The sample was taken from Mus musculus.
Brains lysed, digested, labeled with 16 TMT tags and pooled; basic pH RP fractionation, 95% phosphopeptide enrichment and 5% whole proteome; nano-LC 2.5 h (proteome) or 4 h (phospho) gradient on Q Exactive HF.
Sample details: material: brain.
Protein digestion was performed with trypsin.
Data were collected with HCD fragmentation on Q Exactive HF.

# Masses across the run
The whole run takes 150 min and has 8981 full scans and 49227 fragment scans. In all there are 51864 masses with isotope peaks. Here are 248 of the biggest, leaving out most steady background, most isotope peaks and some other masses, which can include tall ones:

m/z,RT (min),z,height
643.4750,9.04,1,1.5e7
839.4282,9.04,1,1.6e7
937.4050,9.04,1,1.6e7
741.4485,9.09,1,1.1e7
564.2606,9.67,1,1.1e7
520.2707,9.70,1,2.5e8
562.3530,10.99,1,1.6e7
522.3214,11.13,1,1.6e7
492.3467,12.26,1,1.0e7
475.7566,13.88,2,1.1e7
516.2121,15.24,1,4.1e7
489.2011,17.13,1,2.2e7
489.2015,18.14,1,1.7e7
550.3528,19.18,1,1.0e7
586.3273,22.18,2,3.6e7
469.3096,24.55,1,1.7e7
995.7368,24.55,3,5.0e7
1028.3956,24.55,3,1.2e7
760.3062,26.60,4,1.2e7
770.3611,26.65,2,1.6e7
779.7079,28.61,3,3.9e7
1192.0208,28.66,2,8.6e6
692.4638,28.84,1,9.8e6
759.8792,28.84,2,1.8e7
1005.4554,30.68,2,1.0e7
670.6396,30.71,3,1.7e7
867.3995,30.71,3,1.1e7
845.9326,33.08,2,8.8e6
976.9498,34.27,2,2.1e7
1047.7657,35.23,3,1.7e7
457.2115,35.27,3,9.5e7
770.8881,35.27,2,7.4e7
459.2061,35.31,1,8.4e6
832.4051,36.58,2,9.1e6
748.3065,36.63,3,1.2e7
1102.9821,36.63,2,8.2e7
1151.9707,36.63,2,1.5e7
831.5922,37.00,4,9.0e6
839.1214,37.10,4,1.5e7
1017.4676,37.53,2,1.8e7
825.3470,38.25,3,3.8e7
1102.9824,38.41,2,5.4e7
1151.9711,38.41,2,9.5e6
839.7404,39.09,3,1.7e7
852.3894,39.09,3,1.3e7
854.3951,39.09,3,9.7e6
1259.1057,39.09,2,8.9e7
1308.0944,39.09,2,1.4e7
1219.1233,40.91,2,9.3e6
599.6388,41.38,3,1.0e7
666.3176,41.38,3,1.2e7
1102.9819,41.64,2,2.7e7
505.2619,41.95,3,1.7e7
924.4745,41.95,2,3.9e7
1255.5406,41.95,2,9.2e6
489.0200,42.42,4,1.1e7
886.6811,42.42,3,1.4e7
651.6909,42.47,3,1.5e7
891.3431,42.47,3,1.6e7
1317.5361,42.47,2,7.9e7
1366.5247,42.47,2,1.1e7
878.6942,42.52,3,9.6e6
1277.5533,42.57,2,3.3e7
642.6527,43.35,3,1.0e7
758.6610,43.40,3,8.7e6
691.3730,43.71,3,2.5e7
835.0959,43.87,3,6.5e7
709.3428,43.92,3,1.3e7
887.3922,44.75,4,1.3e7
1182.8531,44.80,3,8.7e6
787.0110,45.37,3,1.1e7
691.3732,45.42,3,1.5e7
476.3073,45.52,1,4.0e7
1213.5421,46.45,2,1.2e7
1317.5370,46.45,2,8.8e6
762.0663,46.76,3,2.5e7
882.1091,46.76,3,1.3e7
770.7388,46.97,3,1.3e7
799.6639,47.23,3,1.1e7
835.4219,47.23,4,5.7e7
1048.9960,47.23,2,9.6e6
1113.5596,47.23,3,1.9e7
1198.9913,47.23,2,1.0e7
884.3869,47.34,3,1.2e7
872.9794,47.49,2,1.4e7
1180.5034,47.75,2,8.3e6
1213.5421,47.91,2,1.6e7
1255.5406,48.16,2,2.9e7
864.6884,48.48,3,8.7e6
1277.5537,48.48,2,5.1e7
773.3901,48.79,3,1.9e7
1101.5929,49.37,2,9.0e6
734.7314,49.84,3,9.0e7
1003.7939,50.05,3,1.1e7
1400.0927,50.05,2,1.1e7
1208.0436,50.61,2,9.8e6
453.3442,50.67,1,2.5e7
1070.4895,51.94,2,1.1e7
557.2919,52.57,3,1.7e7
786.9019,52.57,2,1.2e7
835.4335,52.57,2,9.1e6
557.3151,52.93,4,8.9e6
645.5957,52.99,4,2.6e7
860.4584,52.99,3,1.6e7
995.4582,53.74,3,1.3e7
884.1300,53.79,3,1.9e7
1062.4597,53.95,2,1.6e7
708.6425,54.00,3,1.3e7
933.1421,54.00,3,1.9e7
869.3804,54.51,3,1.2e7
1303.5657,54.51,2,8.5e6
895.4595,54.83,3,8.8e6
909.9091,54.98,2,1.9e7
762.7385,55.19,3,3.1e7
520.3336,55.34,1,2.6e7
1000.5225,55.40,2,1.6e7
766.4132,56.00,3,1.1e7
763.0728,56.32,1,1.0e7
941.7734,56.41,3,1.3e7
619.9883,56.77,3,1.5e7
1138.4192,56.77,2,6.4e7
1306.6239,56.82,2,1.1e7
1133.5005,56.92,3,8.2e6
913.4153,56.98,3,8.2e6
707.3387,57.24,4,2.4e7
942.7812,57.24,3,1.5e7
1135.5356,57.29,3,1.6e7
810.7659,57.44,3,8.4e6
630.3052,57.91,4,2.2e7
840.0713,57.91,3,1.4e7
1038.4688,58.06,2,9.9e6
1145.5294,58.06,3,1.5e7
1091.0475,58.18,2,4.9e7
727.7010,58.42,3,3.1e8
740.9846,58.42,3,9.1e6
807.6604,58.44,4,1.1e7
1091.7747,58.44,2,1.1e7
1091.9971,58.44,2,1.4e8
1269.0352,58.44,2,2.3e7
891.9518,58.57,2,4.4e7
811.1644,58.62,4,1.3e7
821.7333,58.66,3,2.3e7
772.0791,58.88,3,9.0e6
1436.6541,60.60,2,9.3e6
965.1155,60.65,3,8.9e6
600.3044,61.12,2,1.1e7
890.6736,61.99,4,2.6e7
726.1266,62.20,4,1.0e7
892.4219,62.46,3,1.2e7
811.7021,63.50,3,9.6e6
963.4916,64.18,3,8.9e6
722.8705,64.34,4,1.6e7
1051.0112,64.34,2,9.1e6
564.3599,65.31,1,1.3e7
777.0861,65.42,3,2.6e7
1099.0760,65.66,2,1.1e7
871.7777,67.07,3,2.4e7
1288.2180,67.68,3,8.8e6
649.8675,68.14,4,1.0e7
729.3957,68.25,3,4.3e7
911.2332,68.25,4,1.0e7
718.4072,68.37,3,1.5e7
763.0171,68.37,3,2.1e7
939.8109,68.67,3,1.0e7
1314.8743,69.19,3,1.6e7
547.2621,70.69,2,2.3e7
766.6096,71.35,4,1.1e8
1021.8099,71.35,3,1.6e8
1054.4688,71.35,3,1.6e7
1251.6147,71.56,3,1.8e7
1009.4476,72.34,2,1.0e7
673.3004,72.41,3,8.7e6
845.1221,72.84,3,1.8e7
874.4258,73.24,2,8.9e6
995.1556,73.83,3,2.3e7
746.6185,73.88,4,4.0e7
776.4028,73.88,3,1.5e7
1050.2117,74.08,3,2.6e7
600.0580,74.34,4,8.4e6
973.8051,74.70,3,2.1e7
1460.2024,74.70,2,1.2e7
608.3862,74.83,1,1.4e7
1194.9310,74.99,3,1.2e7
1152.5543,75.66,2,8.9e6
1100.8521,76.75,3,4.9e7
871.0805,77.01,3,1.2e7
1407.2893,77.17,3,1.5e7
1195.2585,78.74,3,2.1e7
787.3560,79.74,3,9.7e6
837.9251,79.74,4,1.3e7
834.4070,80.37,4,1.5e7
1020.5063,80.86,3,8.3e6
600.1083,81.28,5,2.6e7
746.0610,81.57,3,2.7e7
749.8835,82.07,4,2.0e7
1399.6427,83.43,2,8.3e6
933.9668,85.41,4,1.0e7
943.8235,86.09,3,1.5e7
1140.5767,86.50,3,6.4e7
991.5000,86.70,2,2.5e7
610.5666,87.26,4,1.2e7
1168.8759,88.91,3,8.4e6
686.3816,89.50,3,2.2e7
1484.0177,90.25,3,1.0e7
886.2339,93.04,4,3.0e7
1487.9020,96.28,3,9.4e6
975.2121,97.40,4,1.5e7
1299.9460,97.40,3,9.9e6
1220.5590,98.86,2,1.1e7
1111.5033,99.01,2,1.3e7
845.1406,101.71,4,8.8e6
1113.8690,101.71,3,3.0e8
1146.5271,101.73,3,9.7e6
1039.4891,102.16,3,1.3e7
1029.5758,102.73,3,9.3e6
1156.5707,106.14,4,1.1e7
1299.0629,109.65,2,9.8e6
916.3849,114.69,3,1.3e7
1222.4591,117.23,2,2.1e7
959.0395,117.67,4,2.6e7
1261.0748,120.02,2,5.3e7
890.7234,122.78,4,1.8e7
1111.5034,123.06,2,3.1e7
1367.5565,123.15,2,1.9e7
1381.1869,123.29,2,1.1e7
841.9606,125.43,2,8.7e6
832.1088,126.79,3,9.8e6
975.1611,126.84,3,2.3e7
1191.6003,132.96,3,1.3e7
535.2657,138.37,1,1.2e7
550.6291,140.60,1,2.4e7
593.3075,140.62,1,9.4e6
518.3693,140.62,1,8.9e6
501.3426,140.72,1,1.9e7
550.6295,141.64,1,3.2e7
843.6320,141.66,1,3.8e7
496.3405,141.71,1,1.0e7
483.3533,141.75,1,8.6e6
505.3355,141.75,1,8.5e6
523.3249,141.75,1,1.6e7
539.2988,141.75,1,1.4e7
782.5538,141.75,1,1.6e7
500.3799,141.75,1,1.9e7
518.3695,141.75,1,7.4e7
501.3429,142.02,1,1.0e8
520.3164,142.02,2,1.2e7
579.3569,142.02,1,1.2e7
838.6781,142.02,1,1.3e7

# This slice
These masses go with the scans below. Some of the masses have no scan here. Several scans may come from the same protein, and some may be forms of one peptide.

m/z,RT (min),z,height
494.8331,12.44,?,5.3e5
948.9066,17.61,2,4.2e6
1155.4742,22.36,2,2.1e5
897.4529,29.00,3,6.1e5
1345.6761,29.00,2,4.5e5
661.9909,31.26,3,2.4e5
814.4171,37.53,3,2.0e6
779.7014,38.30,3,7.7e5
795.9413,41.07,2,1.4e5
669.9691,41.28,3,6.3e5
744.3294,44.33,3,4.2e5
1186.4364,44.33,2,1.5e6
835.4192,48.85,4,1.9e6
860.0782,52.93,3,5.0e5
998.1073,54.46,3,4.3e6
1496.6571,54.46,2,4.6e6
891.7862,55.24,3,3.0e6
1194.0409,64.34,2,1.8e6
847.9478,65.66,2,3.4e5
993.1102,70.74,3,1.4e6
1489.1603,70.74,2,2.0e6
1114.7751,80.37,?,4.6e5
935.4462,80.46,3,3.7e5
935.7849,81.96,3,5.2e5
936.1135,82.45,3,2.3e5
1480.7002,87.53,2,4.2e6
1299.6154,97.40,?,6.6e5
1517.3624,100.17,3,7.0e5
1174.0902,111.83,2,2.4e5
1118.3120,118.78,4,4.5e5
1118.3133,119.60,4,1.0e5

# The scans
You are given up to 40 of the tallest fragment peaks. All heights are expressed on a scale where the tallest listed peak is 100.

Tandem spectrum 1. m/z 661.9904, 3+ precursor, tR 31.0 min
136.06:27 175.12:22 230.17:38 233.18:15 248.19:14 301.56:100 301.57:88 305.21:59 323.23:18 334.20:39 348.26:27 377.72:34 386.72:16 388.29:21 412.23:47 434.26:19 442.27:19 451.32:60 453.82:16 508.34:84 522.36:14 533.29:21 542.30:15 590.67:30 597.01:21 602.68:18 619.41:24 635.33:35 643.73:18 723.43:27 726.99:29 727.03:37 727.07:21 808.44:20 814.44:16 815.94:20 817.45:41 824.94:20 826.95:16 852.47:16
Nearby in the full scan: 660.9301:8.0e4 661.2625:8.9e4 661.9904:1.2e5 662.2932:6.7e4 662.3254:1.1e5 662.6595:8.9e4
Labelled peaks:
451.32	y1 +K(tmtpro)
508.34	y2 +G
723.43	y4 +SQ
852.47	y5 +E
442.27	b1 +(tmtpro)-H
334.20	b3-H3PO4 2+
377.72	b4-H3PO4 2+
305.21	intact tag
Suggested sequence: (tmtpro)-HRS(ph)SS(ph)LESQGK(tmtpro)
Assignment confidence: 80%
Not ruled out: (tmtpro)-HRS(ph)S(ph)SLESQGK(tmtpro) (5%); (tmtpro)-HRS(ph)SSLES(ph)QGK(tmtpro) (5%); (tmtpro)-HRSS(ph)S(ph)LESQGK(tmtpro) (5%)
From: FERM domain-containing protein 4A (Frmd4a, Q8BIE6)

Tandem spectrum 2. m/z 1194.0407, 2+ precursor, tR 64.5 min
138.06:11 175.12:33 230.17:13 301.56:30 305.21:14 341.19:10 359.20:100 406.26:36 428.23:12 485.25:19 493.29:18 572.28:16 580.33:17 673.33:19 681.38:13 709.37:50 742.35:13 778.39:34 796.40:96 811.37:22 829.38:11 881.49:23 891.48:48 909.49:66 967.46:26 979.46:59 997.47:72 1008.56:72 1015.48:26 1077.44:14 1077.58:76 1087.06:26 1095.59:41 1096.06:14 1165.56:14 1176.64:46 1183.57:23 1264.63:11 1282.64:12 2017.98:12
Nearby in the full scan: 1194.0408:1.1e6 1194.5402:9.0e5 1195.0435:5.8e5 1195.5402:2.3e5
Labelled peaks:
175.12	y1 +R
359.20	y3 +PS
406.26	b1 +(tmtpro)-T
493.29	b2 +S
580.33	b3 +S
709.37	b4 +E
796.40	b5 +S
909.49	b6 +I
1008.56	b7 +V
341.19	y3-H2O
428.23	y4-H3PO4
485.25	y5-H3PO4
572.28	y6-H3PO4
673.33	y7-H3PO4
1015.48	y11-H3PO4
778.39	b5-H2O
891.48	b6-H2O
1077.58	b8-H3PO4
1176.64	b9-H3PO4
681.38	a4
881.49	a6
305.21	intact tag
Suggested sequence: (tmtpro)-TSSESIVS(ph)VPASSTSGS(ph)PSR
Assignment confidence: 75%
Not ruled out: (tmtpro)-TSSESIVSVPASS(ph)TSGS(ph)PSR (10%); (tmtpro)-TSSESIVSVPAS(ph)STSGS(ph)PSR (10%)
From: Actin-binding LIM protein 2 (Ablim2, Q8BL65)

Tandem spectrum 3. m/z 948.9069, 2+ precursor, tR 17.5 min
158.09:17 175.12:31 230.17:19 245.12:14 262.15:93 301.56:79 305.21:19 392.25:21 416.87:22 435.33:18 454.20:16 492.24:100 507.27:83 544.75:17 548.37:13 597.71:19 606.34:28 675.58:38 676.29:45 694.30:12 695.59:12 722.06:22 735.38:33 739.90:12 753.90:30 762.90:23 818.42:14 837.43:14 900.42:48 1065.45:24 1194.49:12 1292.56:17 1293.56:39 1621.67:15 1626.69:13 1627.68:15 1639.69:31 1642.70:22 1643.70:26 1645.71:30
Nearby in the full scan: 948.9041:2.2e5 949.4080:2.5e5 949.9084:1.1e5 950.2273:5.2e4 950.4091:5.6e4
Labelled peaks:
175.12	y1 +R
262.15	y2 +S
492.24	y4 +TE
694.30	y6 +SD
392.25	b1 +(tmtpro)-S
507.27	b2 +D
606.34	b3 +V
735.38	b4 +E
158.09	y1-NH3
245.12	y2-NH3
676.29	y6-H2O
1292.56	y12-H3PO4
818.42	b5-H3PO4
305.21	intact tag
Suggested sequence: (tmtpro)-SDVET(ph)ATDSDTESR
Assignment confidence: 65%
Not ruled out: (tmtpro)-SDVETAT(ph)DSDTESR (15%); (tmtpro)-SDVETATDS(ph)DTESR (15%)
From: Disks large-associated protein 2 (Dlgap2, Q8BJ42)

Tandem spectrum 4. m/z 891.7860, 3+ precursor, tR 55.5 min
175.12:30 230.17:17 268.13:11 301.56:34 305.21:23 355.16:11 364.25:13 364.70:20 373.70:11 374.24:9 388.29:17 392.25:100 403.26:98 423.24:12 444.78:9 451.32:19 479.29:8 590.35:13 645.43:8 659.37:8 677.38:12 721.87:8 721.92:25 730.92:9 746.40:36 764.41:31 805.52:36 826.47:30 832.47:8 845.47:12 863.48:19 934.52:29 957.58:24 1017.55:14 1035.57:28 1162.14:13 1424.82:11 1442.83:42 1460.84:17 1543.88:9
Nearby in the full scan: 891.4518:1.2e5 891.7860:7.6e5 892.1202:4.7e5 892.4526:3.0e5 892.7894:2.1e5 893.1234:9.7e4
Labelled peaks:
175.12	y1 +R
805.52	y4 +PTK(tmtpro)
403.26	y4 2+
392.25	b1 +(tmtpro)-S
590.35	b3 +PT
677.38	b4 +S
764.41	b5 +S
863.48	b6 +V
934.52	b7 +A
444.78	y5-H3PO4 2+
1460.84	y11-H3PO4
730.92	y11-H3PO4 2+
659.37	b4-H2O
746.40	b5-H2O
845.47	b6-H2O
1017.55	b8-H3PO4
364.25	a1
305.21	intact tag
Suggested sequence: (tmtpro)-SPTSSVAT(ph)PSSTIST(ph)PTK(tmtpro)R
Assignment confidence: 85%
Not ruled out: something unlisted (15%)
From: Connector enhancer of kinase suppressor of ras 2 (Cnksr2, Q80YA9)

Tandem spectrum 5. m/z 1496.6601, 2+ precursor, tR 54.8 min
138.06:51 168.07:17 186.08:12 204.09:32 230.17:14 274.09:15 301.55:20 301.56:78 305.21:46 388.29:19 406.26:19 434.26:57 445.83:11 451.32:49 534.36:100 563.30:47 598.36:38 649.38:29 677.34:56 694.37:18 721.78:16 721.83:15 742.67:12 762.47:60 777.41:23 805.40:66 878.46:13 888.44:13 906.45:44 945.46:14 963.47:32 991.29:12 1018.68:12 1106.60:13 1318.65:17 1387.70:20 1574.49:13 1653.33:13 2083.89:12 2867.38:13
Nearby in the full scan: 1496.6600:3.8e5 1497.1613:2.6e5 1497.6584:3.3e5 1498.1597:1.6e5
Labelled peaks:
451.32	y1 +K(tmtpro)
598.36	y2 +M(ox)
434.26	b1 +(tmtpro)-E
563.30	b2 +E
677.34	b3 +N
805.40	b4 +Q
906.45	b5 +T
963.47	b6 +G
534.36	y2-CH4SO
649.38	y3-CH4SO
762.47	y4-CH4SO
888.44	b5-H2O
945.46	b6-H2O
406.26	a1
777.41	a4
878.46	a5
305.21	intact tag
Suggested sequence: (tmtpro)-EENQTGPTTT(ph)PSDT(ph)QDLDM(ox)K(tmtpro)
Assignment confidence: 15%
Not ruled out: (tmtpro)-EENQTGPTTT(ph)PS(ph)DTQDLDM(ox)K(tmtpro) (15%); (tmtpro)-EENQTGPT(ph)TTPSDT(ph)QDLDM(ox)K(tmtpro) (10%); (tmtpro)-EENQTGPT(ph)TT(ph)PSDTQDLDM(ox)K(tmtpro) (10%); something unlisted (50%)
From: Paralemmin-1 (Palm, Q9Z0P4), if the peptide is right

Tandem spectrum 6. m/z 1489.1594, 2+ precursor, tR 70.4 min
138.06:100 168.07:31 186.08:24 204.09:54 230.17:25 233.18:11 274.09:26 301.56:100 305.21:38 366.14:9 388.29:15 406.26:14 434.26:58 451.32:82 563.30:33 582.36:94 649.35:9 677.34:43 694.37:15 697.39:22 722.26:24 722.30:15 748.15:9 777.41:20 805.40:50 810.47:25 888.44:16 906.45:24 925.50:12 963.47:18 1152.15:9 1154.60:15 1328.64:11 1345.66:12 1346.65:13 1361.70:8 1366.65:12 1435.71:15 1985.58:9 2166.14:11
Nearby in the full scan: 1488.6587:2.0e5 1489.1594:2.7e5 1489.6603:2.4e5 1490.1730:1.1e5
Labelled peaks:
451.32	y1 +K(tmtpro)
582.36	y2 +M
697.39	y3 +D
810.47	y4 +L
925.50	y5 +D
1154.60	y7 +TQ
434.26	b1 +(tmtpro)-E
563.30	b2 +E
677.34	b3 +N
805.40	b4 +Q
906.45	b5 +T
963.47	b6 +G
1435.71	y10-H3PO4
888.44	b5-H2O
1345.66	b10-H3PO4
406.26	a1
649.35	a3
777.41	a4
305.21	intact tag
1346.65	b10-H3PO4 M+1
Suggested sequence: (tmtpro)-EENQTGPTTT(ph)PS(ph)DTQDLDMK(tmtpro) isolated at M+1
Assignment confidence: 55%
Not ruled out: (tmtpro)-EENQTGPTT(ph)TPS(ph)DTQDLDMK(tmtpro) isolated at M+1 (20%); (tmtpro)-EENQTGPT(ph)TTPS(ph)DTQDLDMK(tmtpro) isolated at M+1 (20%)
From: Paralemmin-1 (Palm, Q9Z0P4)

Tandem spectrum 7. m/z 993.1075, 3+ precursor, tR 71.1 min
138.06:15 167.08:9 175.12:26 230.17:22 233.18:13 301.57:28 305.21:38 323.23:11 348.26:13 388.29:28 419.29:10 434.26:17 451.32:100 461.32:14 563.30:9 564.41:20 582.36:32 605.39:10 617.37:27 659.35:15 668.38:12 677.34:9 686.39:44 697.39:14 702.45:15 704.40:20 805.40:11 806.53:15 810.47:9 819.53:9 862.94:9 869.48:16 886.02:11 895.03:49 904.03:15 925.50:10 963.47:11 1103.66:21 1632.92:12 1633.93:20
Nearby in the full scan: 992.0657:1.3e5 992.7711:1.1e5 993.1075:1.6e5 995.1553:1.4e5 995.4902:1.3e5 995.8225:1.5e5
Labelled peaks:
451.32	y1 +K(tmtpro)
582.36	y2 +M
697.39	y3 +D
810.47	y4 +L
925.50	y5 +D
434.26	b1 +(tmtpro)-E
563.30	b2 +E
677.34	b3 +N
805.40	b4 +Q
963.47	b6 +TG
305.21	intact tag
Suggested sequence: (tmtpro)-EENQTGPT(ph)TT(ph)PSDTQDLDMK(tmtpro) isolated at M+1
Assignment confidence: 20%
Not ruled out: (tmtpro)-EENQTGPTT(ph)T(ph)PSDTQDLDMK(tmtpro) isolated at M+1 (15%); (tmtpro)-EENQTGPTTT(ph)PS(ph)DTQDLDMK(tmtpro) isolated at M+1 (15%); (tmtpro)-EENQTGPTTT(ph)PSDT(ph)QDLDMK(tmtpro) isolated at M+1 (15%); something unlisted (35%)
From: Paralemmin-1 (Palm, Q9Z0P4), if the peptide is right

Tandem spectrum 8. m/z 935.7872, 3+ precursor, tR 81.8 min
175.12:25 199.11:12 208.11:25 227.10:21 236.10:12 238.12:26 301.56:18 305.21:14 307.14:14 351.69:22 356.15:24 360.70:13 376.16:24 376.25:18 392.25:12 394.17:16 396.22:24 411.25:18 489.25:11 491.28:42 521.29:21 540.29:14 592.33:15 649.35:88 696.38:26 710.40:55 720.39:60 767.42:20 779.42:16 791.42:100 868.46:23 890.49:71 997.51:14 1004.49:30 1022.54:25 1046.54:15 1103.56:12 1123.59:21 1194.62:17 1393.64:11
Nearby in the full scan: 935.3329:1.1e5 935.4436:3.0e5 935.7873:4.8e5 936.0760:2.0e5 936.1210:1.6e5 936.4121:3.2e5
Labelled peaks:
175.12	y1 +R
710.40	y6
376.25	b1 +(tmtpro)-A
491.28	b2 +D
592.33	b3 +T
720.39	b4 +Q
791.42	b5 +A
890.49	b6 +V
779.42	y7-H3PO4
1022.54	y10-H3PO4
1123.59	y11-H3PO4
1194.62	y12-H3PO4
1046.54	b8-H3PO4
305.21	intact tag
Suggested sequence: (tmtpro)-ADTQAVSS(ph)PASLATGSVS(ph)PSTHLR isolated at M+1
Assignment confidence: 70%
Not ruled out: (tmtpro)-ADTQAVS(ph)SPASLATGSVS(ph)PSTHLR isolated at M+1 (10%); (tmtpro)-ADTQAVSSPAS(ph)LATGSVS(ph)PSTHLR isolated at M+1 (5%)
From: Ribosomal protein S6 kinase delta-1 (Rps6kc1, Q8BLK9)

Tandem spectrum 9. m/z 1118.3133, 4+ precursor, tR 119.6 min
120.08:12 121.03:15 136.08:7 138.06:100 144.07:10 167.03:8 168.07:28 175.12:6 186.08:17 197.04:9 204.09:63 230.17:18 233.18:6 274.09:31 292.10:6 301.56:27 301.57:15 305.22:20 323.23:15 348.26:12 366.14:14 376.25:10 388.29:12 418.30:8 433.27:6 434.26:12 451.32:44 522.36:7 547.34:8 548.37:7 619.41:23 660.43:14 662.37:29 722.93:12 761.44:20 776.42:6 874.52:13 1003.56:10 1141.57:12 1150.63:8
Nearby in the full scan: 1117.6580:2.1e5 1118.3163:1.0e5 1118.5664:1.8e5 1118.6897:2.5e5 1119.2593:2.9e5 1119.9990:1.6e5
Labelled peaks:
451.32	y1 +K(tmtpro)
522.36	y2 +A
619.41	y3 +P
434.26	b1 +(tmtpro)-E
547.34	b2 +I
662.37	b3 +D
761.44	b4 +V
874.52	b5 +L
1003.56	b6 +E
1150.63	b7 +F
120.08	imm(F)
305.22	intact tag
Suggested sequence: (tmtpro)-EIDVLEFGESAPAASK(tmtpro)ENSAAPS(ph)PGRPQSAS(ph)PAK(tmtpro) isolated at M+2
Assignment confidence: 25%
Not ruled out: (tmtpro)-EIDVLEFGESAPAASK(tmtpro)ENSAAPSPGRPQS(ph)AS(ph)PAK(tmtpro) isolated at M+2 (10%); (tmtpro)-EIDVLEFGES(ph)APAASK(tmtpro)ENSAAPSPGRPQSAS(ph)PAK(tmtpro) isolated at M+2 (10%); (tmtpro)-EIDVLEFGESAPAASK(tmtpro)ENS(ph)AAPSPGRPQSAS(ph)PAK(tmtpro) isolated at M+2 (10%); something unlisted (45%)
From: Paralemmin-1 (Palm, Q9Z0P4), if the peptide is right

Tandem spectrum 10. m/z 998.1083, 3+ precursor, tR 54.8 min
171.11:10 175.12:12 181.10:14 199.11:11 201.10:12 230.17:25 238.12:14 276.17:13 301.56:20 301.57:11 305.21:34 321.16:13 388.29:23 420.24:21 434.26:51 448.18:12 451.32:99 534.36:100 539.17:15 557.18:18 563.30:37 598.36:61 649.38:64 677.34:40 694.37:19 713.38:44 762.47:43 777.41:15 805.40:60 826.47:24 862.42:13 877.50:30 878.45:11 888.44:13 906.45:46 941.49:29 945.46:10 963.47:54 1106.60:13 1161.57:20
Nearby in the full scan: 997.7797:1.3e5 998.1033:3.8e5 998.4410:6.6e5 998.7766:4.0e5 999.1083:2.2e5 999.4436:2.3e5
Labelled peaks:
451.32	y1 +K(tmtpro)
598.36	y2 +M(ox)
713.38	y3 +D
826.47	y4 +L
941.49	y5 +D
434.26	b1 +(tmtpro)-E
563.30	b2 +E
677.34	b3 +N
805.40	b4 +Q
906.45	b5 +T
963.47	b6 +G
1161.57	b8 +PT
534.36	y2-CH4SO
649.38	y3-CH4SO
762.47	y4-CH4SO
877.50	y5-CH4SO
1106.60	y7-CH4SO
888.44	b5-H2O
945.46	b6-H2O
777.41	a4
878.45	a5
171.11	internal PT-CO
181.10	internal PT-H2O
199.11	internal PT
305.21	intact tag
Suggested sequence: (tmtpro)-EENQTGPTTT(ph)PS(ph)DTQDLDM(ox)K(tmtpro)
Assignment confidence: 35%
Not ruled out: (tmtpro)-EENQTGPTTT(ph)PSDT(ph)QDLDM(ox)K(tmtpro) (25%); (tmtpro)-EENQTGPTT(ph)T(ph)PSDTQDLDM(ox)K(tmtpro) (15%); (tmtpro)-EENQTGPTTTPS(ph)DT(ph)QDLDM(ox)K(tmtpro) (10%); something unlisted (15%)
From: Paralemmin-1 (Palm, Q9Z0P4)

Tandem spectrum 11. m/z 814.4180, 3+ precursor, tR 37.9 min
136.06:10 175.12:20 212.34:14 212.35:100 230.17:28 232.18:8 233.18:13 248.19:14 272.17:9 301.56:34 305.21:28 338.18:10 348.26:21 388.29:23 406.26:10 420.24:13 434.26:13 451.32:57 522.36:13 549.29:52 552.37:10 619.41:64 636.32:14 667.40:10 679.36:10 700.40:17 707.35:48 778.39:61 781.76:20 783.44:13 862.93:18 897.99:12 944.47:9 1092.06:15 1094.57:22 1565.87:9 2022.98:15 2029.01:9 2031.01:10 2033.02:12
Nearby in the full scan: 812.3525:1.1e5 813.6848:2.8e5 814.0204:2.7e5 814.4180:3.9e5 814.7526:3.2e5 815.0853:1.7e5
Labelled peaks:
451.32	y1 +K(tmtpro)
522.36	y2 +A
619.41	y3 +P
700.40	y11 2+
434.26	b1 +(tmtpro)-E
549.29	b2 +N(deam)
1565.87	y13-H2O
783.44	y13-H2O 2+
897.99	y16-H3PO4 2+
944.47	b7-H3PO4
862.93	b15-H3PO4 2+
406.26	a1
781.76	precursor-H3PO4 3+
305.21	intact tag
Suggested sequence: (tmtpro)-EN(deam)S(ph)AAPSPGRPQSASPAK(tmtpro)
Assignment confidence: 80%
Not ruled out: something unlisted (20%)
From: Paralemmin-1 (Palm, Q9Z0P4), if the peptide is right

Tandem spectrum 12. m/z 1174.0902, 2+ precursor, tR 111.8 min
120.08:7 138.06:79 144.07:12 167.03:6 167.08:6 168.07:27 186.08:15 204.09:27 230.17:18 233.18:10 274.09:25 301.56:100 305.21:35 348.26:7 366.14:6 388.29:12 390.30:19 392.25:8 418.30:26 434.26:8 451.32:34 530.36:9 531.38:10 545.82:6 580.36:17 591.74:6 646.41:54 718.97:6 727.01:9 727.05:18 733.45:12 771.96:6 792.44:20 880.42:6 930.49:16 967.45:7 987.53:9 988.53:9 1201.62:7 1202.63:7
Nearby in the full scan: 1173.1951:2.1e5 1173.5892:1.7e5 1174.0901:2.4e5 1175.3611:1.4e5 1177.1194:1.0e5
Labelled peaks:
451.32	y1 +K(tmtpro)
580.36	y2 +E
792.44	y4 +PD
418.30	b1 +(tmtpro)-L
531.38	b2 +L
646.41	b3 +D
987.53	b6 +PED
1201.62	b8 +VD
390.30	a1
305.21	intact tag
988.53	b6 M+1
1202.63	b8 M+1
Suggested sequence: (tmtpro)-LLDPEDVDVSS(ph)PDEK(tmtpro) isolated at M+1
Assignment confidence: 65%
Not ruled out: (tmtpro)-LLDPEDVDVS(ph)SPDEK(tmtpro) isolated at M+1 (25%)
From: Dystonin (Dst, S4R1P5)

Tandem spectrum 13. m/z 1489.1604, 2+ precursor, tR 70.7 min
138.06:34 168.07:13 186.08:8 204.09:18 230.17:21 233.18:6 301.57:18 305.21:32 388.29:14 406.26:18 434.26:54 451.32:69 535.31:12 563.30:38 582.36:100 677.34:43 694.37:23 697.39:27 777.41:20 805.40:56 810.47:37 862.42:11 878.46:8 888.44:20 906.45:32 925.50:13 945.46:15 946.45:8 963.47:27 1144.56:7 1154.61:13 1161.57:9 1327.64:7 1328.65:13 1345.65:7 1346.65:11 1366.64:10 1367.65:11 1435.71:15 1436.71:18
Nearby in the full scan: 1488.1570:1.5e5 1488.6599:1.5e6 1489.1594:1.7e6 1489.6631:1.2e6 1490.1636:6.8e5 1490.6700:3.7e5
Labelled peaks:
451.32	y1 +K(tmtpro)
582.36	y2 +M
697.39	y3 +D
810.47	y4 +L
925.50	y5 +D
1154.61	y7 +TQ
434.26	b1 +(tmtpro)-E
563.30	b2 +E
677.34	b3 +N
805.40	b4 +Q
906.45	b5 +T
963.47	b6 +G
1161.57	b8 +PT
1435.71	y10-H3PO4
888.44	b5-H2O
945.46	b6-H2O
946.45	b6-NH3
1345.65	b10-H3PO4
406.26	a1
535.31	a2
777.41	a4
878.46	a5
305.21	intact tag
1346.65	b10-H3PO4 M+1
1436.71	y10-H3PO4 M+1
Suggested sequence: (tmtpro)-EENQTGPTTT(ph)PS(ph)DTQDLDMK(tmtpro) isolated at M+1
Assignment confidence: 75%
Not ruled out: (tmtpro)-EENQTGPTT(ph)TPS(ph)DTQDLDMK(tmtpro) isolated at M+1 (20%)
From: Paralemmin-1 (Palm, Q9Z0P4)

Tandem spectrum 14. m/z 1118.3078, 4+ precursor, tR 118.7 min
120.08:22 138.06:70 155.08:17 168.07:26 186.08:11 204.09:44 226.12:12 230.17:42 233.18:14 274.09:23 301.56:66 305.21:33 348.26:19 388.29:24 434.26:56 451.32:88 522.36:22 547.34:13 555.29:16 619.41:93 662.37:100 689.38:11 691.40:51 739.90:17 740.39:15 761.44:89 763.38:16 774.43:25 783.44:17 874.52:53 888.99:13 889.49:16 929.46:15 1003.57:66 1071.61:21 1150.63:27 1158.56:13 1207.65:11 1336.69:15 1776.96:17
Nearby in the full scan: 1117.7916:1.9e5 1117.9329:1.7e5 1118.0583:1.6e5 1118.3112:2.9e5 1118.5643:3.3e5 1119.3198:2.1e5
Labelled peaks:
451.32	y1 +K(tmtpro)
522.36	y2 +A
619.41	y3 +P
740.39	y11 2+
555.29	y13 3+ +PS
434.26	b1 +(tmtpro)-E
547.34	b2 +I
662.37	b3 +D
761.44	b4 +V
874.52	b5 +L
1003.57	b6 +E
1150.63	b7 +F
1207.65	b8 +G
1336.69	b9 +E
1071.61	y8-H3PO4
691.40	y11-H3PO4 2+
783.44	y13-H3PO4 2+
155.08	internal PG
226.12	internal PQ
120.08	imm(F)
305.21	intact tag
Suggested sequence: (tmtpro)-EIDVLEFGESAPAASK(tmtpro)ENS(ph)AAPSPGRPQSAS(ph)PAK(tmtpro) isolated at M+2
Assignment confidence: 20%
Not ruled out: (tmtpro)-EIDVLEFGESAPAAS(ph)K(tmtpro)ENSAAPSPGRPQSAS(ph)PAK(tmtpro) isolated at M+2 (20%); (tmtpro)-EIDVLEFGES(ph)APAASK(tmtpro)ENSAAPSPGRPQSAS(ph)PAK(tmtpro) isolated at M+2 (15%); (tmtpro)-EIDVLEFGESAPAAS(ph)K(tmtpro)EN(deam)SAAPSPGRPQS(ph)ASPAK(tmtpro) isolated at M+1 (15%); something unlisted (30%)
From: Paralemmin-1 (Palm, Q9Z0P4), if the peptide is right

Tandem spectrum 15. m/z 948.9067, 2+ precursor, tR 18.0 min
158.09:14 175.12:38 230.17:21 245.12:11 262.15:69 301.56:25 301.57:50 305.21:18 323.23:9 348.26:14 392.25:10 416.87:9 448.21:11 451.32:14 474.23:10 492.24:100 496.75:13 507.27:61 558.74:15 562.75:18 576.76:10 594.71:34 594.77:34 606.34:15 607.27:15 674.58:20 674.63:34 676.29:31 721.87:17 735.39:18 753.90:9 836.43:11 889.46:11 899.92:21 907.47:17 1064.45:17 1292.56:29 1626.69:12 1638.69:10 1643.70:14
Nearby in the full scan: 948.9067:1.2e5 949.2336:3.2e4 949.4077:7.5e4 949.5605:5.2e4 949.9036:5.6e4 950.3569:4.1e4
Labelled peaks:
175.12	y1 +R
262.15	y2 +S
492.24	y4 +TE
607.27	y5 +D
392.25	b1 +(tmtpro)-S
507.27	b2 +D
606.34	b3 +V
735.39	b4 +E
836.43	b5 +T
907.47	b6 +A
158.09	y1-NH3
245.12	y2-NH3
474.23	y4-H2O
676.29	y6-H3PO4
1064.45	y10-H3PO4
1292.56	y12-H3PO4
889.46	b6-H2O
899.92	precursor-H3PO4 2+
305.21	intact tag
Suggested sequence: (tmtpro)-SDVETATDS(ph)DTESR
Assignment confidence: 98%
From: Disks large-associated protein 2 (Dlgap2, Q8BJ42)

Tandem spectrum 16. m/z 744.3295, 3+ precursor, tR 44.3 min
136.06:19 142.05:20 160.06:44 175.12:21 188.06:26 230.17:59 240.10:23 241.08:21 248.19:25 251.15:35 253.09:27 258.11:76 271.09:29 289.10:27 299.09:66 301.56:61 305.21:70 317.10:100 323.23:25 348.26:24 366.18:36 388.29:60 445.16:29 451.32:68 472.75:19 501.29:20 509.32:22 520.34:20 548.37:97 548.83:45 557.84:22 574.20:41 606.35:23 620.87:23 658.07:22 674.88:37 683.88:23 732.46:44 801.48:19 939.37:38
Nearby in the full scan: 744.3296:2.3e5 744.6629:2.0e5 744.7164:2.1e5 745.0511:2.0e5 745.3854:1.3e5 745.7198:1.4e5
Labelled peaks: no ion series assigned
Suggested sequence: no confident match

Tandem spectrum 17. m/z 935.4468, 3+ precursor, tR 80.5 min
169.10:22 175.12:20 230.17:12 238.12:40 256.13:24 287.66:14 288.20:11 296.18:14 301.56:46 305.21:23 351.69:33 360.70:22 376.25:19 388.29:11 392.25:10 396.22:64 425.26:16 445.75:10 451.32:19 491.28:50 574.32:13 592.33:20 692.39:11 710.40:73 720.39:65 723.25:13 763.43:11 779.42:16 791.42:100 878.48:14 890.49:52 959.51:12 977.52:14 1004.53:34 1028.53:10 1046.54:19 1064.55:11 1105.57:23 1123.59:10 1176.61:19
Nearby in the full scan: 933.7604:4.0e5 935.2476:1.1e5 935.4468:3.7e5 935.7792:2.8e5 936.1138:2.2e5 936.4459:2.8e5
Labelled peaks:
175.12	y1 +R
288.20	y2 +L
425.26	y3 +H
710.40	y6 +PST
376.25	b1 +(tmtpro)-A
491.28	b2 +D
592.33	b3 +T
720.39	b4 +Q
791.42	b5 +A
890.49	b6 +V
977.52	b7 +S
1064.55	b8 +S
692.39	y6-H2O
779.42	y7-H3PO4
878.48	y8-H3PO4
1123.59	y11-H3PO4
574.32	b3-H2O
959.51	b7-H2O
1046.54	b8-H2O
763.43	a5
169.10	internal PA
238.12	internal SPA-H2O
256.13	internal SPA
305.21	intact tag
Suggested sequence: (tmtpro)-ADTQAVSSPAS(ph)LATGSVS(ph)PSTHLR
Assignment confidence: 75%
Not ruled out: (tmtpro)-ADTQAVSS(ph)PASLATGSVS(ph)PSTHLR (10%); (tmtpro)-ADTQAVSSPASLATGS(ph)VS(ph)PSTHLR (5%)
From: Ribosomal protein S6 kinase delta-1 (Rps6kc1, Q8BLK9)

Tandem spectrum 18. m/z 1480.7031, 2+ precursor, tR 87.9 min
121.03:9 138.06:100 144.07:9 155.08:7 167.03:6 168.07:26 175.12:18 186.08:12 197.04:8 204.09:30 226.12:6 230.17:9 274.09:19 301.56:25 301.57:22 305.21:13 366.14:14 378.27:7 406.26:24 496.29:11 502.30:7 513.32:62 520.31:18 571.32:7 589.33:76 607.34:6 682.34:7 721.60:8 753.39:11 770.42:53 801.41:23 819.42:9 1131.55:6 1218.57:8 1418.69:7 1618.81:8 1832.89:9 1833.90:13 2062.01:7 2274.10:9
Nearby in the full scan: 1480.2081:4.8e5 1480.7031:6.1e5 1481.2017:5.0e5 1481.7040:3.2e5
Labelled peaks:
175.12	y1 +R
513.32	y4 +PLQ
770.42	y6 +QE
1832.89	y17
406.26	b1 +(tmtpro)-T
520.31	b2 +N
496.29	y4-NH3
753.39	y6-NH3
502.30	b2-H2O
589.33	b3-H3PO4
801.41	b5-H3PO4
378.27	a1
305.21	intact tag
1833.90	y17 M+1
Suggested sequence: (tmtpro)-TNS(ph)PDLDSQSLSLSSGTDQEPLQR isolated at M+1
Assignment confidence: 65%
Not ruled out: (tmtpro)-TNSPDLDS(ph)QSLSLSSGTDQEPLQR isolated at M+1 (10%); something unlisted (25%)
From: Actin-binding LIM protein 2 (Ablim2, Q8BL65), if the peptide is right

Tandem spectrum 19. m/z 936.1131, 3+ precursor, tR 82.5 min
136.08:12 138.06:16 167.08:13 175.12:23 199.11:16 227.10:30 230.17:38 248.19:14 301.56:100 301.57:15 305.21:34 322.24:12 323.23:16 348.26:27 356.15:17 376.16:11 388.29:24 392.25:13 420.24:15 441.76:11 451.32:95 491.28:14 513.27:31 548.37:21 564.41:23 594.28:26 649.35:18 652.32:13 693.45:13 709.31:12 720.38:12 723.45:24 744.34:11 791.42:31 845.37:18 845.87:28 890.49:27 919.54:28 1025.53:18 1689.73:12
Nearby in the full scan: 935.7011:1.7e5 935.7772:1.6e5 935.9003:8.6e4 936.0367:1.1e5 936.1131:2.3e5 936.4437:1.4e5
Labelled peaks: no ion series assigned
Suggested sequence: unidentified

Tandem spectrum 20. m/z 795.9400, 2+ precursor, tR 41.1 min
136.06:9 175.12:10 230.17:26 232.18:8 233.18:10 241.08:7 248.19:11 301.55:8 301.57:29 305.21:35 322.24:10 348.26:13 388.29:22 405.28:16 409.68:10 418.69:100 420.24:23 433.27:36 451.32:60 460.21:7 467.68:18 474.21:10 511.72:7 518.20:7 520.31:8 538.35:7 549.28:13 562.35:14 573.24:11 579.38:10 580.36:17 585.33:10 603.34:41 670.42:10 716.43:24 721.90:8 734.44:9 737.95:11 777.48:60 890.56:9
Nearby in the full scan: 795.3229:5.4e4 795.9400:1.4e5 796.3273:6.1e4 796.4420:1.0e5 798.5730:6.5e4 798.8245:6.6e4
Labelled peaks:
451.32	y1 +K(tmtpro)
579.38	y2 +Q
777.48	y4 +PT
890.56	y5 +L
433.27	b1 +(tmtpro)-Q
520.31	b2 +S
562.35	y2-NH3
603.34	b3-H3PO4
716.43	b4-H3PO4
405.28	a1
305.21	intact tag
Suggested sequence: (tmtpro)-QST(ph)LPTQK(tmtpro)
Assignment confidence: 98%
From: Connector enhancer of kinase suppressor of ras 2 (Cnksr2, Q80YA9)

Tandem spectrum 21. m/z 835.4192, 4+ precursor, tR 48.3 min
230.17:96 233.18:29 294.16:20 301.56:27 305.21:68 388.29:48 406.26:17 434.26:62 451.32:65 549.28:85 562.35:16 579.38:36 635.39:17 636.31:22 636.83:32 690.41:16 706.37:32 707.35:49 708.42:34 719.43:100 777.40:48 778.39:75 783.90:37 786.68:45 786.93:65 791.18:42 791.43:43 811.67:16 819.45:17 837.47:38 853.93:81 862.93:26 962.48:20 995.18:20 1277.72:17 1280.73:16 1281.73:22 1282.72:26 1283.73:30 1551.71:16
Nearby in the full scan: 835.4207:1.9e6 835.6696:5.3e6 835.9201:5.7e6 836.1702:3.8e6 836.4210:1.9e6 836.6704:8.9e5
Labelled peaks:
451.32	y1 +K(tmtpro)
579.38	y2 +Q
708.42	y3 +E
837.47	y4 +E
635.39	y5 2+ +K(tmtpro)
719.43	y7 2+ +PA
434.26	b1 +(tmtpro)-E
706.37	b4 +NSA
777.40	b5 +A
562.35	y2-NH3
690.41	y3-H2O
819.45	y4-H2O
406.26	a1
305.21	intact tag
Suggested sequence: (tmtpro)-ENSAAPS(ph)PGRPQSAS(ph)PAK(tmtpro)EEQK(tmtpro)
Assignment confidence: 60%
Not ruled out: (tmtpro)-ENSAAPS(ph)PGRPQS(ph)ASPAK(tmtpro)EEQK(tmtpro) (20%); (tmtpro)-ENSAAPSPGRPQS(ph)AS(ph)PAK(tmtpro)EEQK(tmtpro) (5%)
From: Paralemmin-1 (Palm, Q9Z0P4)

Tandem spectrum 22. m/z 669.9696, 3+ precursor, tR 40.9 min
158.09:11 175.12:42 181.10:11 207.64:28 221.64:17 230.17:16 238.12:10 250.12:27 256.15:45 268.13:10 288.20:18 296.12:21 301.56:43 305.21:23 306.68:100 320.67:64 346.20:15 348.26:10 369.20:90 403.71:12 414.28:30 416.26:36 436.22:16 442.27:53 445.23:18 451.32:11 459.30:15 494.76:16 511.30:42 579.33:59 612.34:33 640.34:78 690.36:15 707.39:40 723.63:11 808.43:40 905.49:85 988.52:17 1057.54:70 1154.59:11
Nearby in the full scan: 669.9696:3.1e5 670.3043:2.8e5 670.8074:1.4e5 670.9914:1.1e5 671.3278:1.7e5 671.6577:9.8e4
Labelled peaks:
175.12	y1 +R
288.20	y2 +L
416.26	y4 +GA
579.33	y5 +Y
707.39	y6 +Q
808.43	y7 +T
905.49	y8 +P
442.27	b1 +(tmtpro)-H
221.64	b1 2+
158.09	y1-NH3
690.36	y6-NH3
988.52	y9-H3PO4
494.76	y9-H3PO4 2+
511.30	b2-H3PO4
256.15	b2-H3PO4 2+
640.34	b3-H3PO4
320.67	b3-H3PO4 2+
369.20	b4-H3PO4 2+
414.28	a1
305.21	intact tag
Suggested sequence: (tmtpro)-HS(ph)EPST(ph)PTQYGALR
Assignment confidence: 98%
From: Disks large-associated protein 2 (Dlgap2, Q8BJ42)

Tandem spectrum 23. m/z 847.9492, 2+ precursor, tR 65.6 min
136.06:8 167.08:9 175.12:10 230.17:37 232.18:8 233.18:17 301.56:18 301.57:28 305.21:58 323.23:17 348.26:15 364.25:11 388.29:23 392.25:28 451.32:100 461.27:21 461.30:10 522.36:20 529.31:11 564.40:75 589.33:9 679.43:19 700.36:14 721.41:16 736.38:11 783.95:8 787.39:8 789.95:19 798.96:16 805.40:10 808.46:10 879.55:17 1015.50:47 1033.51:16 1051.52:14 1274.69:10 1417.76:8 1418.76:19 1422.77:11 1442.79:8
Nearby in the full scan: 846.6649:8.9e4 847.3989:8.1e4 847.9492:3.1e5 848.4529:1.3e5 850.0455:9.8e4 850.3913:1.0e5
Labelled peaks:
451.32	y1 +K(tmtpro)
564.40	y2 +I
679.43	y3 +D
879.55	y5 +SL
392.25	b1 +(tmtpro)-S
461.27	b2-H3PO4
589.33	b3-H3PO4
805.40	b5-H3PO4
1033.51	b7-H3PO4
364.25	a1
798.96	precursor-H3PO4 2+
305.21	intact tag
Suggested sequence: (tmtpro)-SS(ph)QESLDIK(tmtpro)
Assignment confidence: 75%
Not ruled out: (tmtpro)-SSQES(ph)LDIK(tmtpro) (20%)
From: Ribosomal protein S6 kinase delta-1 (Rps6kc1, Q8BLK9)

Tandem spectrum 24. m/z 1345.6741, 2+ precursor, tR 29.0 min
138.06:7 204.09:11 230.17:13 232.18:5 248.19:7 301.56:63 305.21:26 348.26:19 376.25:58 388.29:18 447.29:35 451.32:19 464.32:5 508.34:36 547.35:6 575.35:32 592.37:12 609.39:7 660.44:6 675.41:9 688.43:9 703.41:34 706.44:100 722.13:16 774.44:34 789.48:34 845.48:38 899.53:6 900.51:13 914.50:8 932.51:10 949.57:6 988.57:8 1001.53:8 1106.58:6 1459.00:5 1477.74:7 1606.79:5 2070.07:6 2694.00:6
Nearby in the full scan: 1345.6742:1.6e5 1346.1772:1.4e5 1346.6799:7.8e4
Labelled peaks:
451.32	y1 +K(tmtpro)
508.34	y2 +G
609.39	y3 +T
706.44	y4 +P
376.25	b1 +(tmtpro)-A
447.29	b2 +A
575.35	b3 +Q
703.41	b4 +Q
774.44	b5 +A
845.48	b6 +A
932.51	b7 +S
1106.58	b9 +SS
688.43	y4-H2O
789.48	y5-H3PO4
988.57	y7-H3PO4
914.50	b7-H2O
1001.53	b8-H2O
348.26	a1
547.35	a3
675.41	a4
305.21	intact tag
Suggested sequence: (tmtpro)-AAQQAASSSGQGQQAQT(ph)PTGK(tmtpro)
Assignment confidence: 99%
From: Casein kinase I isoform alpha (Csnk1a1, Q8BK63)

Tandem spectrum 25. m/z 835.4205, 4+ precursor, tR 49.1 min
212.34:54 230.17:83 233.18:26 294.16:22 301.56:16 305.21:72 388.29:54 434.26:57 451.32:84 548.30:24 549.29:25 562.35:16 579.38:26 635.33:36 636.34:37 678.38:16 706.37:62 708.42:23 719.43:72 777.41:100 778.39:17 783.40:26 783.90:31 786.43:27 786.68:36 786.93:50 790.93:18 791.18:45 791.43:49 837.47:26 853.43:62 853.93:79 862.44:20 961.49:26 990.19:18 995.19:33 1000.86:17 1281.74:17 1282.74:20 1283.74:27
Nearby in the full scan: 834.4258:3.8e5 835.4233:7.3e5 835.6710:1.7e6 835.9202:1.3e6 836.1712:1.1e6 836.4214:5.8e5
Labelled peaks:
451.32	y1 +K(tmtpro)
579.38	y2 +Q
708.42	y3 +E
837.47	y4 +E
719.43	y7 2+ +PAK(tmtpro)
434.26	b1 +(tmtpro)-E
548.30	b2 +N
635.33	b3 +S
706.37	b4 +A
777.41	b5 +A
961.49	b7 +PS
636.34	b10 2+ +PGR
562.35	y2-NH3
783.40	b13-H3PO4 2+
678.38	a4
305.21	intact tag
783.90	b13-H3PO4 2+ M+1
Suggested sequence: (tmtpro)-ENSAAPSPGRPQS(ph)AS(ph)PAK(tmtpro)EEQK(tmtpro)
Assignment confidence: 95%
From: Paralemmin-1 (Palm, Q9Z0P4)

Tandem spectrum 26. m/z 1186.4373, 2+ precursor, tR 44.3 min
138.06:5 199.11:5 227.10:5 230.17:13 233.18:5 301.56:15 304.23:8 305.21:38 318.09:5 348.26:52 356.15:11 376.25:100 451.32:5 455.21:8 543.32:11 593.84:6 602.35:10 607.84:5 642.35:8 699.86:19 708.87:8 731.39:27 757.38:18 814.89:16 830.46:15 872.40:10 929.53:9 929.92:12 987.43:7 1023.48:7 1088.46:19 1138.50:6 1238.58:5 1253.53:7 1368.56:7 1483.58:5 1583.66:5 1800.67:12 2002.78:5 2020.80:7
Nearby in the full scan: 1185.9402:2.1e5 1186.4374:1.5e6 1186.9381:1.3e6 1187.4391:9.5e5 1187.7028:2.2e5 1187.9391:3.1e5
Labelled peaks:
376.25	b1 +(tmtpro)-A
602.35	b3 +PE
731.39	b4 +E
830.46	b5 +V
929.53	b6 +V
607.84	b8 2+ +RE
318.09	y3-H3PO4
642.35	b9-H3PO4 2+
699.86	b10-H3PO4 2+
757.38	b11-H3PO4 2+
814.89	b12-H3PO4 2+
872.40	b13-H3PO4 2+
929.92	b14-H3PO4 2+
987.43	b15-H3PO4 2+
348.26	a1
199.11	internal PE-CO
227.10	internal PE
356.15	internal PEE
455.21	internal PEEV
305.21	intact tag
Suggested sequence: (tmtpro)-APEEVVRES(ph)DDDDDDS(ph)D
Assignment confidence: 99%
From: WD repeat-containing protein 55 (Wdr55, Q9CX97)

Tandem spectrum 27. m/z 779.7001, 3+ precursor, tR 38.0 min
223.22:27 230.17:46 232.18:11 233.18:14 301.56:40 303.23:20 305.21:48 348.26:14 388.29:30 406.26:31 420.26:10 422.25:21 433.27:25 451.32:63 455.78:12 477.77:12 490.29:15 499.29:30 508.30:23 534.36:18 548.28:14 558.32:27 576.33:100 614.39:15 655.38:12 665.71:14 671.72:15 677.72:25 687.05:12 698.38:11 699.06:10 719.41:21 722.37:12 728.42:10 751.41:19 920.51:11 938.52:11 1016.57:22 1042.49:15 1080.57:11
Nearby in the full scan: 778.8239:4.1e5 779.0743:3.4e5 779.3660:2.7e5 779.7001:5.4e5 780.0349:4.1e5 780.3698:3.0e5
Labelled peaks:
451.32	y1 +K(tmtpro)
614.39	y2 +Y
433.27	b1 +(tmtpro)-Q
420.26	y4-H3PO4 2+
477.77	y5-H3PO4 2+
722.37	b4-H2O
655.38	a3
305.21	intact tag
Suggested sequence: (tmtpro)-QSYGEGDQDDRS(ph)YK(tmtpro) isolated at M+1
Assignment confidence: 65%
Not ruled out: something unlisted (35%)
From: Actin-binding LIM protein 2 (Ablim2, Q8BL65), if the peptide is right

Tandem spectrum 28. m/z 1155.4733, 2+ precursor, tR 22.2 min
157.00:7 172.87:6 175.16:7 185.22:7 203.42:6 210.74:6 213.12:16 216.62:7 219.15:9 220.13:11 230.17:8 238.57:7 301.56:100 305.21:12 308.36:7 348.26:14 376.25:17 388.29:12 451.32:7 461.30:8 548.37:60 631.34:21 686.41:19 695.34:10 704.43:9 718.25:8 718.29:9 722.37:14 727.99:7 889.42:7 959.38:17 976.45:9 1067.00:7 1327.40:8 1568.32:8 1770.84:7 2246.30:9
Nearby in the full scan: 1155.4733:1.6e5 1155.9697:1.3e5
Labelled peaks:
451.32	y1 +K(tmtpro)
548.37	y2 +P
376.25	b1 +(tmtpro)-A
695.34	b4 +M(ox)GD
704.43	y4-H3PO4
631.34	b4-CH4SO
889.42	b6-CH4SO
976.45	b7-CH4SO
348.26	a1
305.21	intact tag
Suggested sequence: (tmtpro)-AM(ox)GDEESGES(ph)DSS(ph)PK(tmtpro)
Assignment confidence: 40%
Not ruled out: (tmtpro)-AM(ox)GDEES(ph)GESDSS(ph)PK(tmtpro) (35%); (tmtpro)-AM(ox)GDEES(ph)GESDS(ph)SPK(tmtpro) (5%); (tmtpro)-AM(ox)GDEESGES(ph)DS(ph)SPK(tmtpro) (5%)
From: Disks large-associated protein 2 (Dlgap2, Q8BJ42)

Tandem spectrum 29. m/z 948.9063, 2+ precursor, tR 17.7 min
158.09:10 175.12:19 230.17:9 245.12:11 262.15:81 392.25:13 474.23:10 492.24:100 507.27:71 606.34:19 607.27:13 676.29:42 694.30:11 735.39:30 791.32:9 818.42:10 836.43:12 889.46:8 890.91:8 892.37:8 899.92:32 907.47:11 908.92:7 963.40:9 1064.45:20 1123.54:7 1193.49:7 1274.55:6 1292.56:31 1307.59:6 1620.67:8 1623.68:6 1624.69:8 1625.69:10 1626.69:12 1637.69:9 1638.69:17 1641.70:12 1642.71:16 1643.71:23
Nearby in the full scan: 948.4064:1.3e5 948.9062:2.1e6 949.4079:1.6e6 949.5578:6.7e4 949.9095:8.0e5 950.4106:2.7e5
Same precursor as scan 15 and at about the same time. Recurring here: scan 15's b3, b4, b5, b6, y1, y2, y4 and y5.
Labelled peaks:
175.12	y1 +R
262.15	y2 +S
492.24	y4 +TE
607.27	y5 +D
392.25	b1 +(tmtpro)-S
507.27	b2 +D
606.34	b3 +V
735.39	b4 +E
836.43	b5 +T
907.47	b6 +A
1123.54	b8 +TD
158.09	y1-NH3
245.12	y2-NH3
474.23	y4-H2O
676.29	y6-H3PO4
791.32	y7-H3PO4
892.37	y8-H3PO4
963.40	y9-H3PO4
1064.45	y10-H3PO4
1193.49	y11-H3PO4
1292.56	y12-H3PO4
818.42	b5-H2O
889.46	b6-H2O
1307.59	b10-H3PO4
899.92	precursor-H3PO4 2+
Suggested sequence: (tmtpro)-SDVETATDS(ph)DTESR
Assignment confidence: 99%
From: Disks large-associated protein 2 (Dlgap2, Q8BJ42)

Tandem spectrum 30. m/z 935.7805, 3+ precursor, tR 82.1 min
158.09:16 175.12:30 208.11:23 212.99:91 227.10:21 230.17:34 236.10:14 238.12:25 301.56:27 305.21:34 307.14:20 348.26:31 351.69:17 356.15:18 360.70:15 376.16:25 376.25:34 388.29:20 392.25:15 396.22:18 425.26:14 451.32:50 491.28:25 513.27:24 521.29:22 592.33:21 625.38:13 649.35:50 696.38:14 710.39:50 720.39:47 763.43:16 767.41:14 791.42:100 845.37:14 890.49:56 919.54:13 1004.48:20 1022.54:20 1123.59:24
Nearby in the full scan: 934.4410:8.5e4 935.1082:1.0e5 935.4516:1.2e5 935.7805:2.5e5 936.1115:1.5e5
Labelled peaks:
175.12	y1 +R
425.26	y3 +HL
710.39	y6 +PST
376.25	b1 +(tmtpro)-A
491.28	b2 +D
592.33	b3 +T
720.39	b4 +Q
791.42	b5 +A
890.49	b6 +V
158.09	y1-NH3
1022.54	y10-H3PO4
1123.59	y11-H3PO4
348.26	a1
763.43	a5
305.21	intact tag
Suggested sequence: (tmtpro)-ADTQAVSS(ph)PASLATGSVS(ph)PSTHLR isolated at M+1
Assignment confidence: 60%
Not ruled out: (tmtpro)-ADTQAVS(ph)SPASLATGSVS(ph)PSTHLR isolated at M+1 (10%); (tmtpro)-ADTQAVSS(ph)PASLATGS(ph)VSPSTHLR isolated at M+1 (10%); (tmtpro)-ADTQAVSSPAS(ph)LATGSVS(ph)PSTHLR isolated at M+1 (5%); something unlisted (15%)
From: Ribosomal protein S6 kinase delta-1 (Rps6kc1, Q8BLK9)

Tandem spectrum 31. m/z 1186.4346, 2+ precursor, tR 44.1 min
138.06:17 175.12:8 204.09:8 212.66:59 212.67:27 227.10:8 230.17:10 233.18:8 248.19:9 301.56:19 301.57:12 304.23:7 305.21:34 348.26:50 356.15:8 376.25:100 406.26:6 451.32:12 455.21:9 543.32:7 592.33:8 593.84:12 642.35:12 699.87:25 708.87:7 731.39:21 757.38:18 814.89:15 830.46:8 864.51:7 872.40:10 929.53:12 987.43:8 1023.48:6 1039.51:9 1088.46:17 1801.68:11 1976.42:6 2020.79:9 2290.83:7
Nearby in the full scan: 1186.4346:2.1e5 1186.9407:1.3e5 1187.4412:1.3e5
Same precursor as scan 26 and at about the same time. The peaks in common include that scan's b1, b4, b5 and b6.
Labelled peaks:
376.25	b1 +(tmtpro)-A
731.39	b4 +PEE
830.46	b5 +V
929.53	b6 +V
642.35	b9-H3PO4 2+
699.87	b10-H3PO4 2+
757.38	b11-H3PO4 2+
814.89	b12-H3PO4 2+
872.40	b13-H3PO4 2+
987.43	b15-H3PO4 2+
348.26	a1
227.10	internal PE
356.15	internal PEE
455.21	internal PEEV
305.21	intact tag
Suggested sequence: (tmtpro)-APEEVVRES(ph)DDDDDDS(ph)D
Assignment confidence: 99%
From: WD repeat-containing protein 55 (Wdr55, Q9CX97)

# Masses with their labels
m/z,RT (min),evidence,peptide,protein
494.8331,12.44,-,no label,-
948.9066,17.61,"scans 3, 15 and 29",(tmtpro)-SDVETATDS(ph)DTESR,Dlgap2
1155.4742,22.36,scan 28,(tmtpro)-AM(ox)GDEESGES(ph)DSS(ph)PK(tmtpro) (site uncertain),Dlgap2
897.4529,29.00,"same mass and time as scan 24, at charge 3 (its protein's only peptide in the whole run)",(tmtpro)-AAQQAASSSGQGQQAQT(ph)PTGK(tmtpro),Csnk1a1 (rests on one peptide)
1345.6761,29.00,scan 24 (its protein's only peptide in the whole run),(tmtpro)-AAQQAASSSGQGQQAQT(ph)PTGK(tmtpro),Csnk1a1 (rests on one peptide)
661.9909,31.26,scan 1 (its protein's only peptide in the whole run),(tmtpro)-HRS(ph)SS(ph)LESQGK(tmtpro) (site uncertain),Frmd4a (rests on one peptide)
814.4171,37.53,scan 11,(tmtpro)-EN(deam)S(ph)AAPSPGRPQSASPAK(tmtpro) (uncertain),"Palm, if the peptide is right"
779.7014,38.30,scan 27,(tmtpro)-QSYGEGDQDDRS(ph)YK(tmtpro) isolated at M+1 (uncertain),"Ablim2, if the peptide is right"
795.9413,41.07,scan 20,(tmtpro)-QST(ph)LPTQK(tmtpro),Cnksr2
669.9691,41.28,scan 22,(tmtpro)-HS(ph)EPST(ph)PTQYGALR,Dlgap2
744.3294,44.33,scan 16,no label,-
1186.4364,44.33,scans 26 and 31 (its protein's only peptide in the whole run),(tmtpro)-APEEVVRES(ph)DDDDDDS(ph)D,Wdr55 (rests on one peptide)
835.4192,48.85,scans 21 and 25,(tmtpro)-ENSAAPSPGRPQS(ph)AS(ph)PAK(tmtpro)EEQK(tmtpro),Palm
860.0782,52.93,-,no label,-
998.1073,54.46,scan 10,(tmtpro)-EENQTGPTTT(ph)PS(ph)DTQDLDM(ox)K(tmtpro) (site uncertain),Palm
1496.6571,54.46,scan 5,(tmtpro)-EENQTGPTTT(ph)PSDT(ph)QDLDM(ox)K(tmtpro) (only a guess),"Palm, if the peptide is right"
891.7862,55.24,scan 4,(tmtpro)-SPTSSVAT(ph)PSSTIST(ph)PTK(tmtpro)R,Cnksr2
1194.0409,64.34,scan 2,(tmtpro)-TSSESIVS(ph)VPASSTSGS(ph)PSR (site uncertain),Ablim2
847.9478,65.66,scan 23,(tmtpro)-SS(ph)QESLDIK(tmtpro) (site uncertain),Rps6kc1
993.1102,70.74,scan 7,(tmtpro)-EENQTGPT(ph)TT(ph)PSDTQDLDMK(tmtpro) isolated at M+1 (only a guess),"Palm, if the peptide is right"
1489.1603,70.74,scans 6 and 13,(tmtpro)-EENQTGPTTT(ph)PS(ph)DTQDLDMK(tmtpro) isolated at M+1 (site uncertain),Palm
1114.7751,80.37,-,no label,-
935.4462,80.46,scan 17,(tmtpro)-ADTQAVSSPAS(ph)LATGSVS(ph)PSTHLR (site uncertain),Rps6kc1
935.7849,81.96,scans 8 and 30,(tmtpro)-ADTQAVSS(ph)PASLATGSVS(ph)PSTHLR isolated at M+1 (site uncertain),Rps6kc1
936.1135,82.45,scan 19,no label,-
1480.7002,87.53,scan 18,(tmtpro)-TNS(ph)PDLDSQSLSLSSGTDQEPLQR isolated at M+1 (uncertain),"Ablim2, if the peptide is right"
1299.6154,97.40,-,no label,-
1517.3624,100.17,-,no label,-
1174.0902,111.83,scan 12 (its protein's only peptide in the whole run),(tmtpro)-LLDPEDVDVSS(ph)PDEK(tmtpro) isolated at M+1 (site uncertain),Dst (rests on one peptide)
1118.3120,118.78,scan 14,(tmtpro)-EIDVLEFGESAPAASK(tmtpro)ENS(ph)AAPSPGRPQSAS(ph)PAK(tmtpro) isolated at M+2 (only a guess),"Palm, if the peptide is right"
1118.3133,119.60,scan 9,(tmtpro)-EIDVLEFGESAPAASK(tmtpro)ENSAAPS(ph)PGRPQSAS(ph)PAK(tmtpro) isolated at M+2 (only a guess),"Palm, if the peptide is right"

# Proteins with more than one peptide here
- Scans 3, 15, 22, 28 and 29: 3 peptides of Disks large-associated protein 2 (Dlgap2, Q8BJ42). These scans cover residues 444-458, 737-750 and 810-823 of its 1059 residues.
- Scans 4 and 20: 2 peptides of Connector enhancer of kinase suppressor of ras 2 (Cnksr2, Q80YA9). These scans cover residues 325-343 and 807-814 of its 1032 residues.
- Scans 6, 10, 13, 21 and 25: 2 peptides of Paralemmin-1 (Palm, Q9Z0P4). These scans cover residues 110-131 and 354-373 of its 383 residues. Scans 5, 7, 9, 11 and 14 may belong here too.
- Scans 8, 17, 23 and 30: 2 peptides of Ribosomal protein S6 kinase delta-1 (Rps6kc1, Q8BLK9). These scans cover residues 422-430 and 541-564 of its 1056 residues.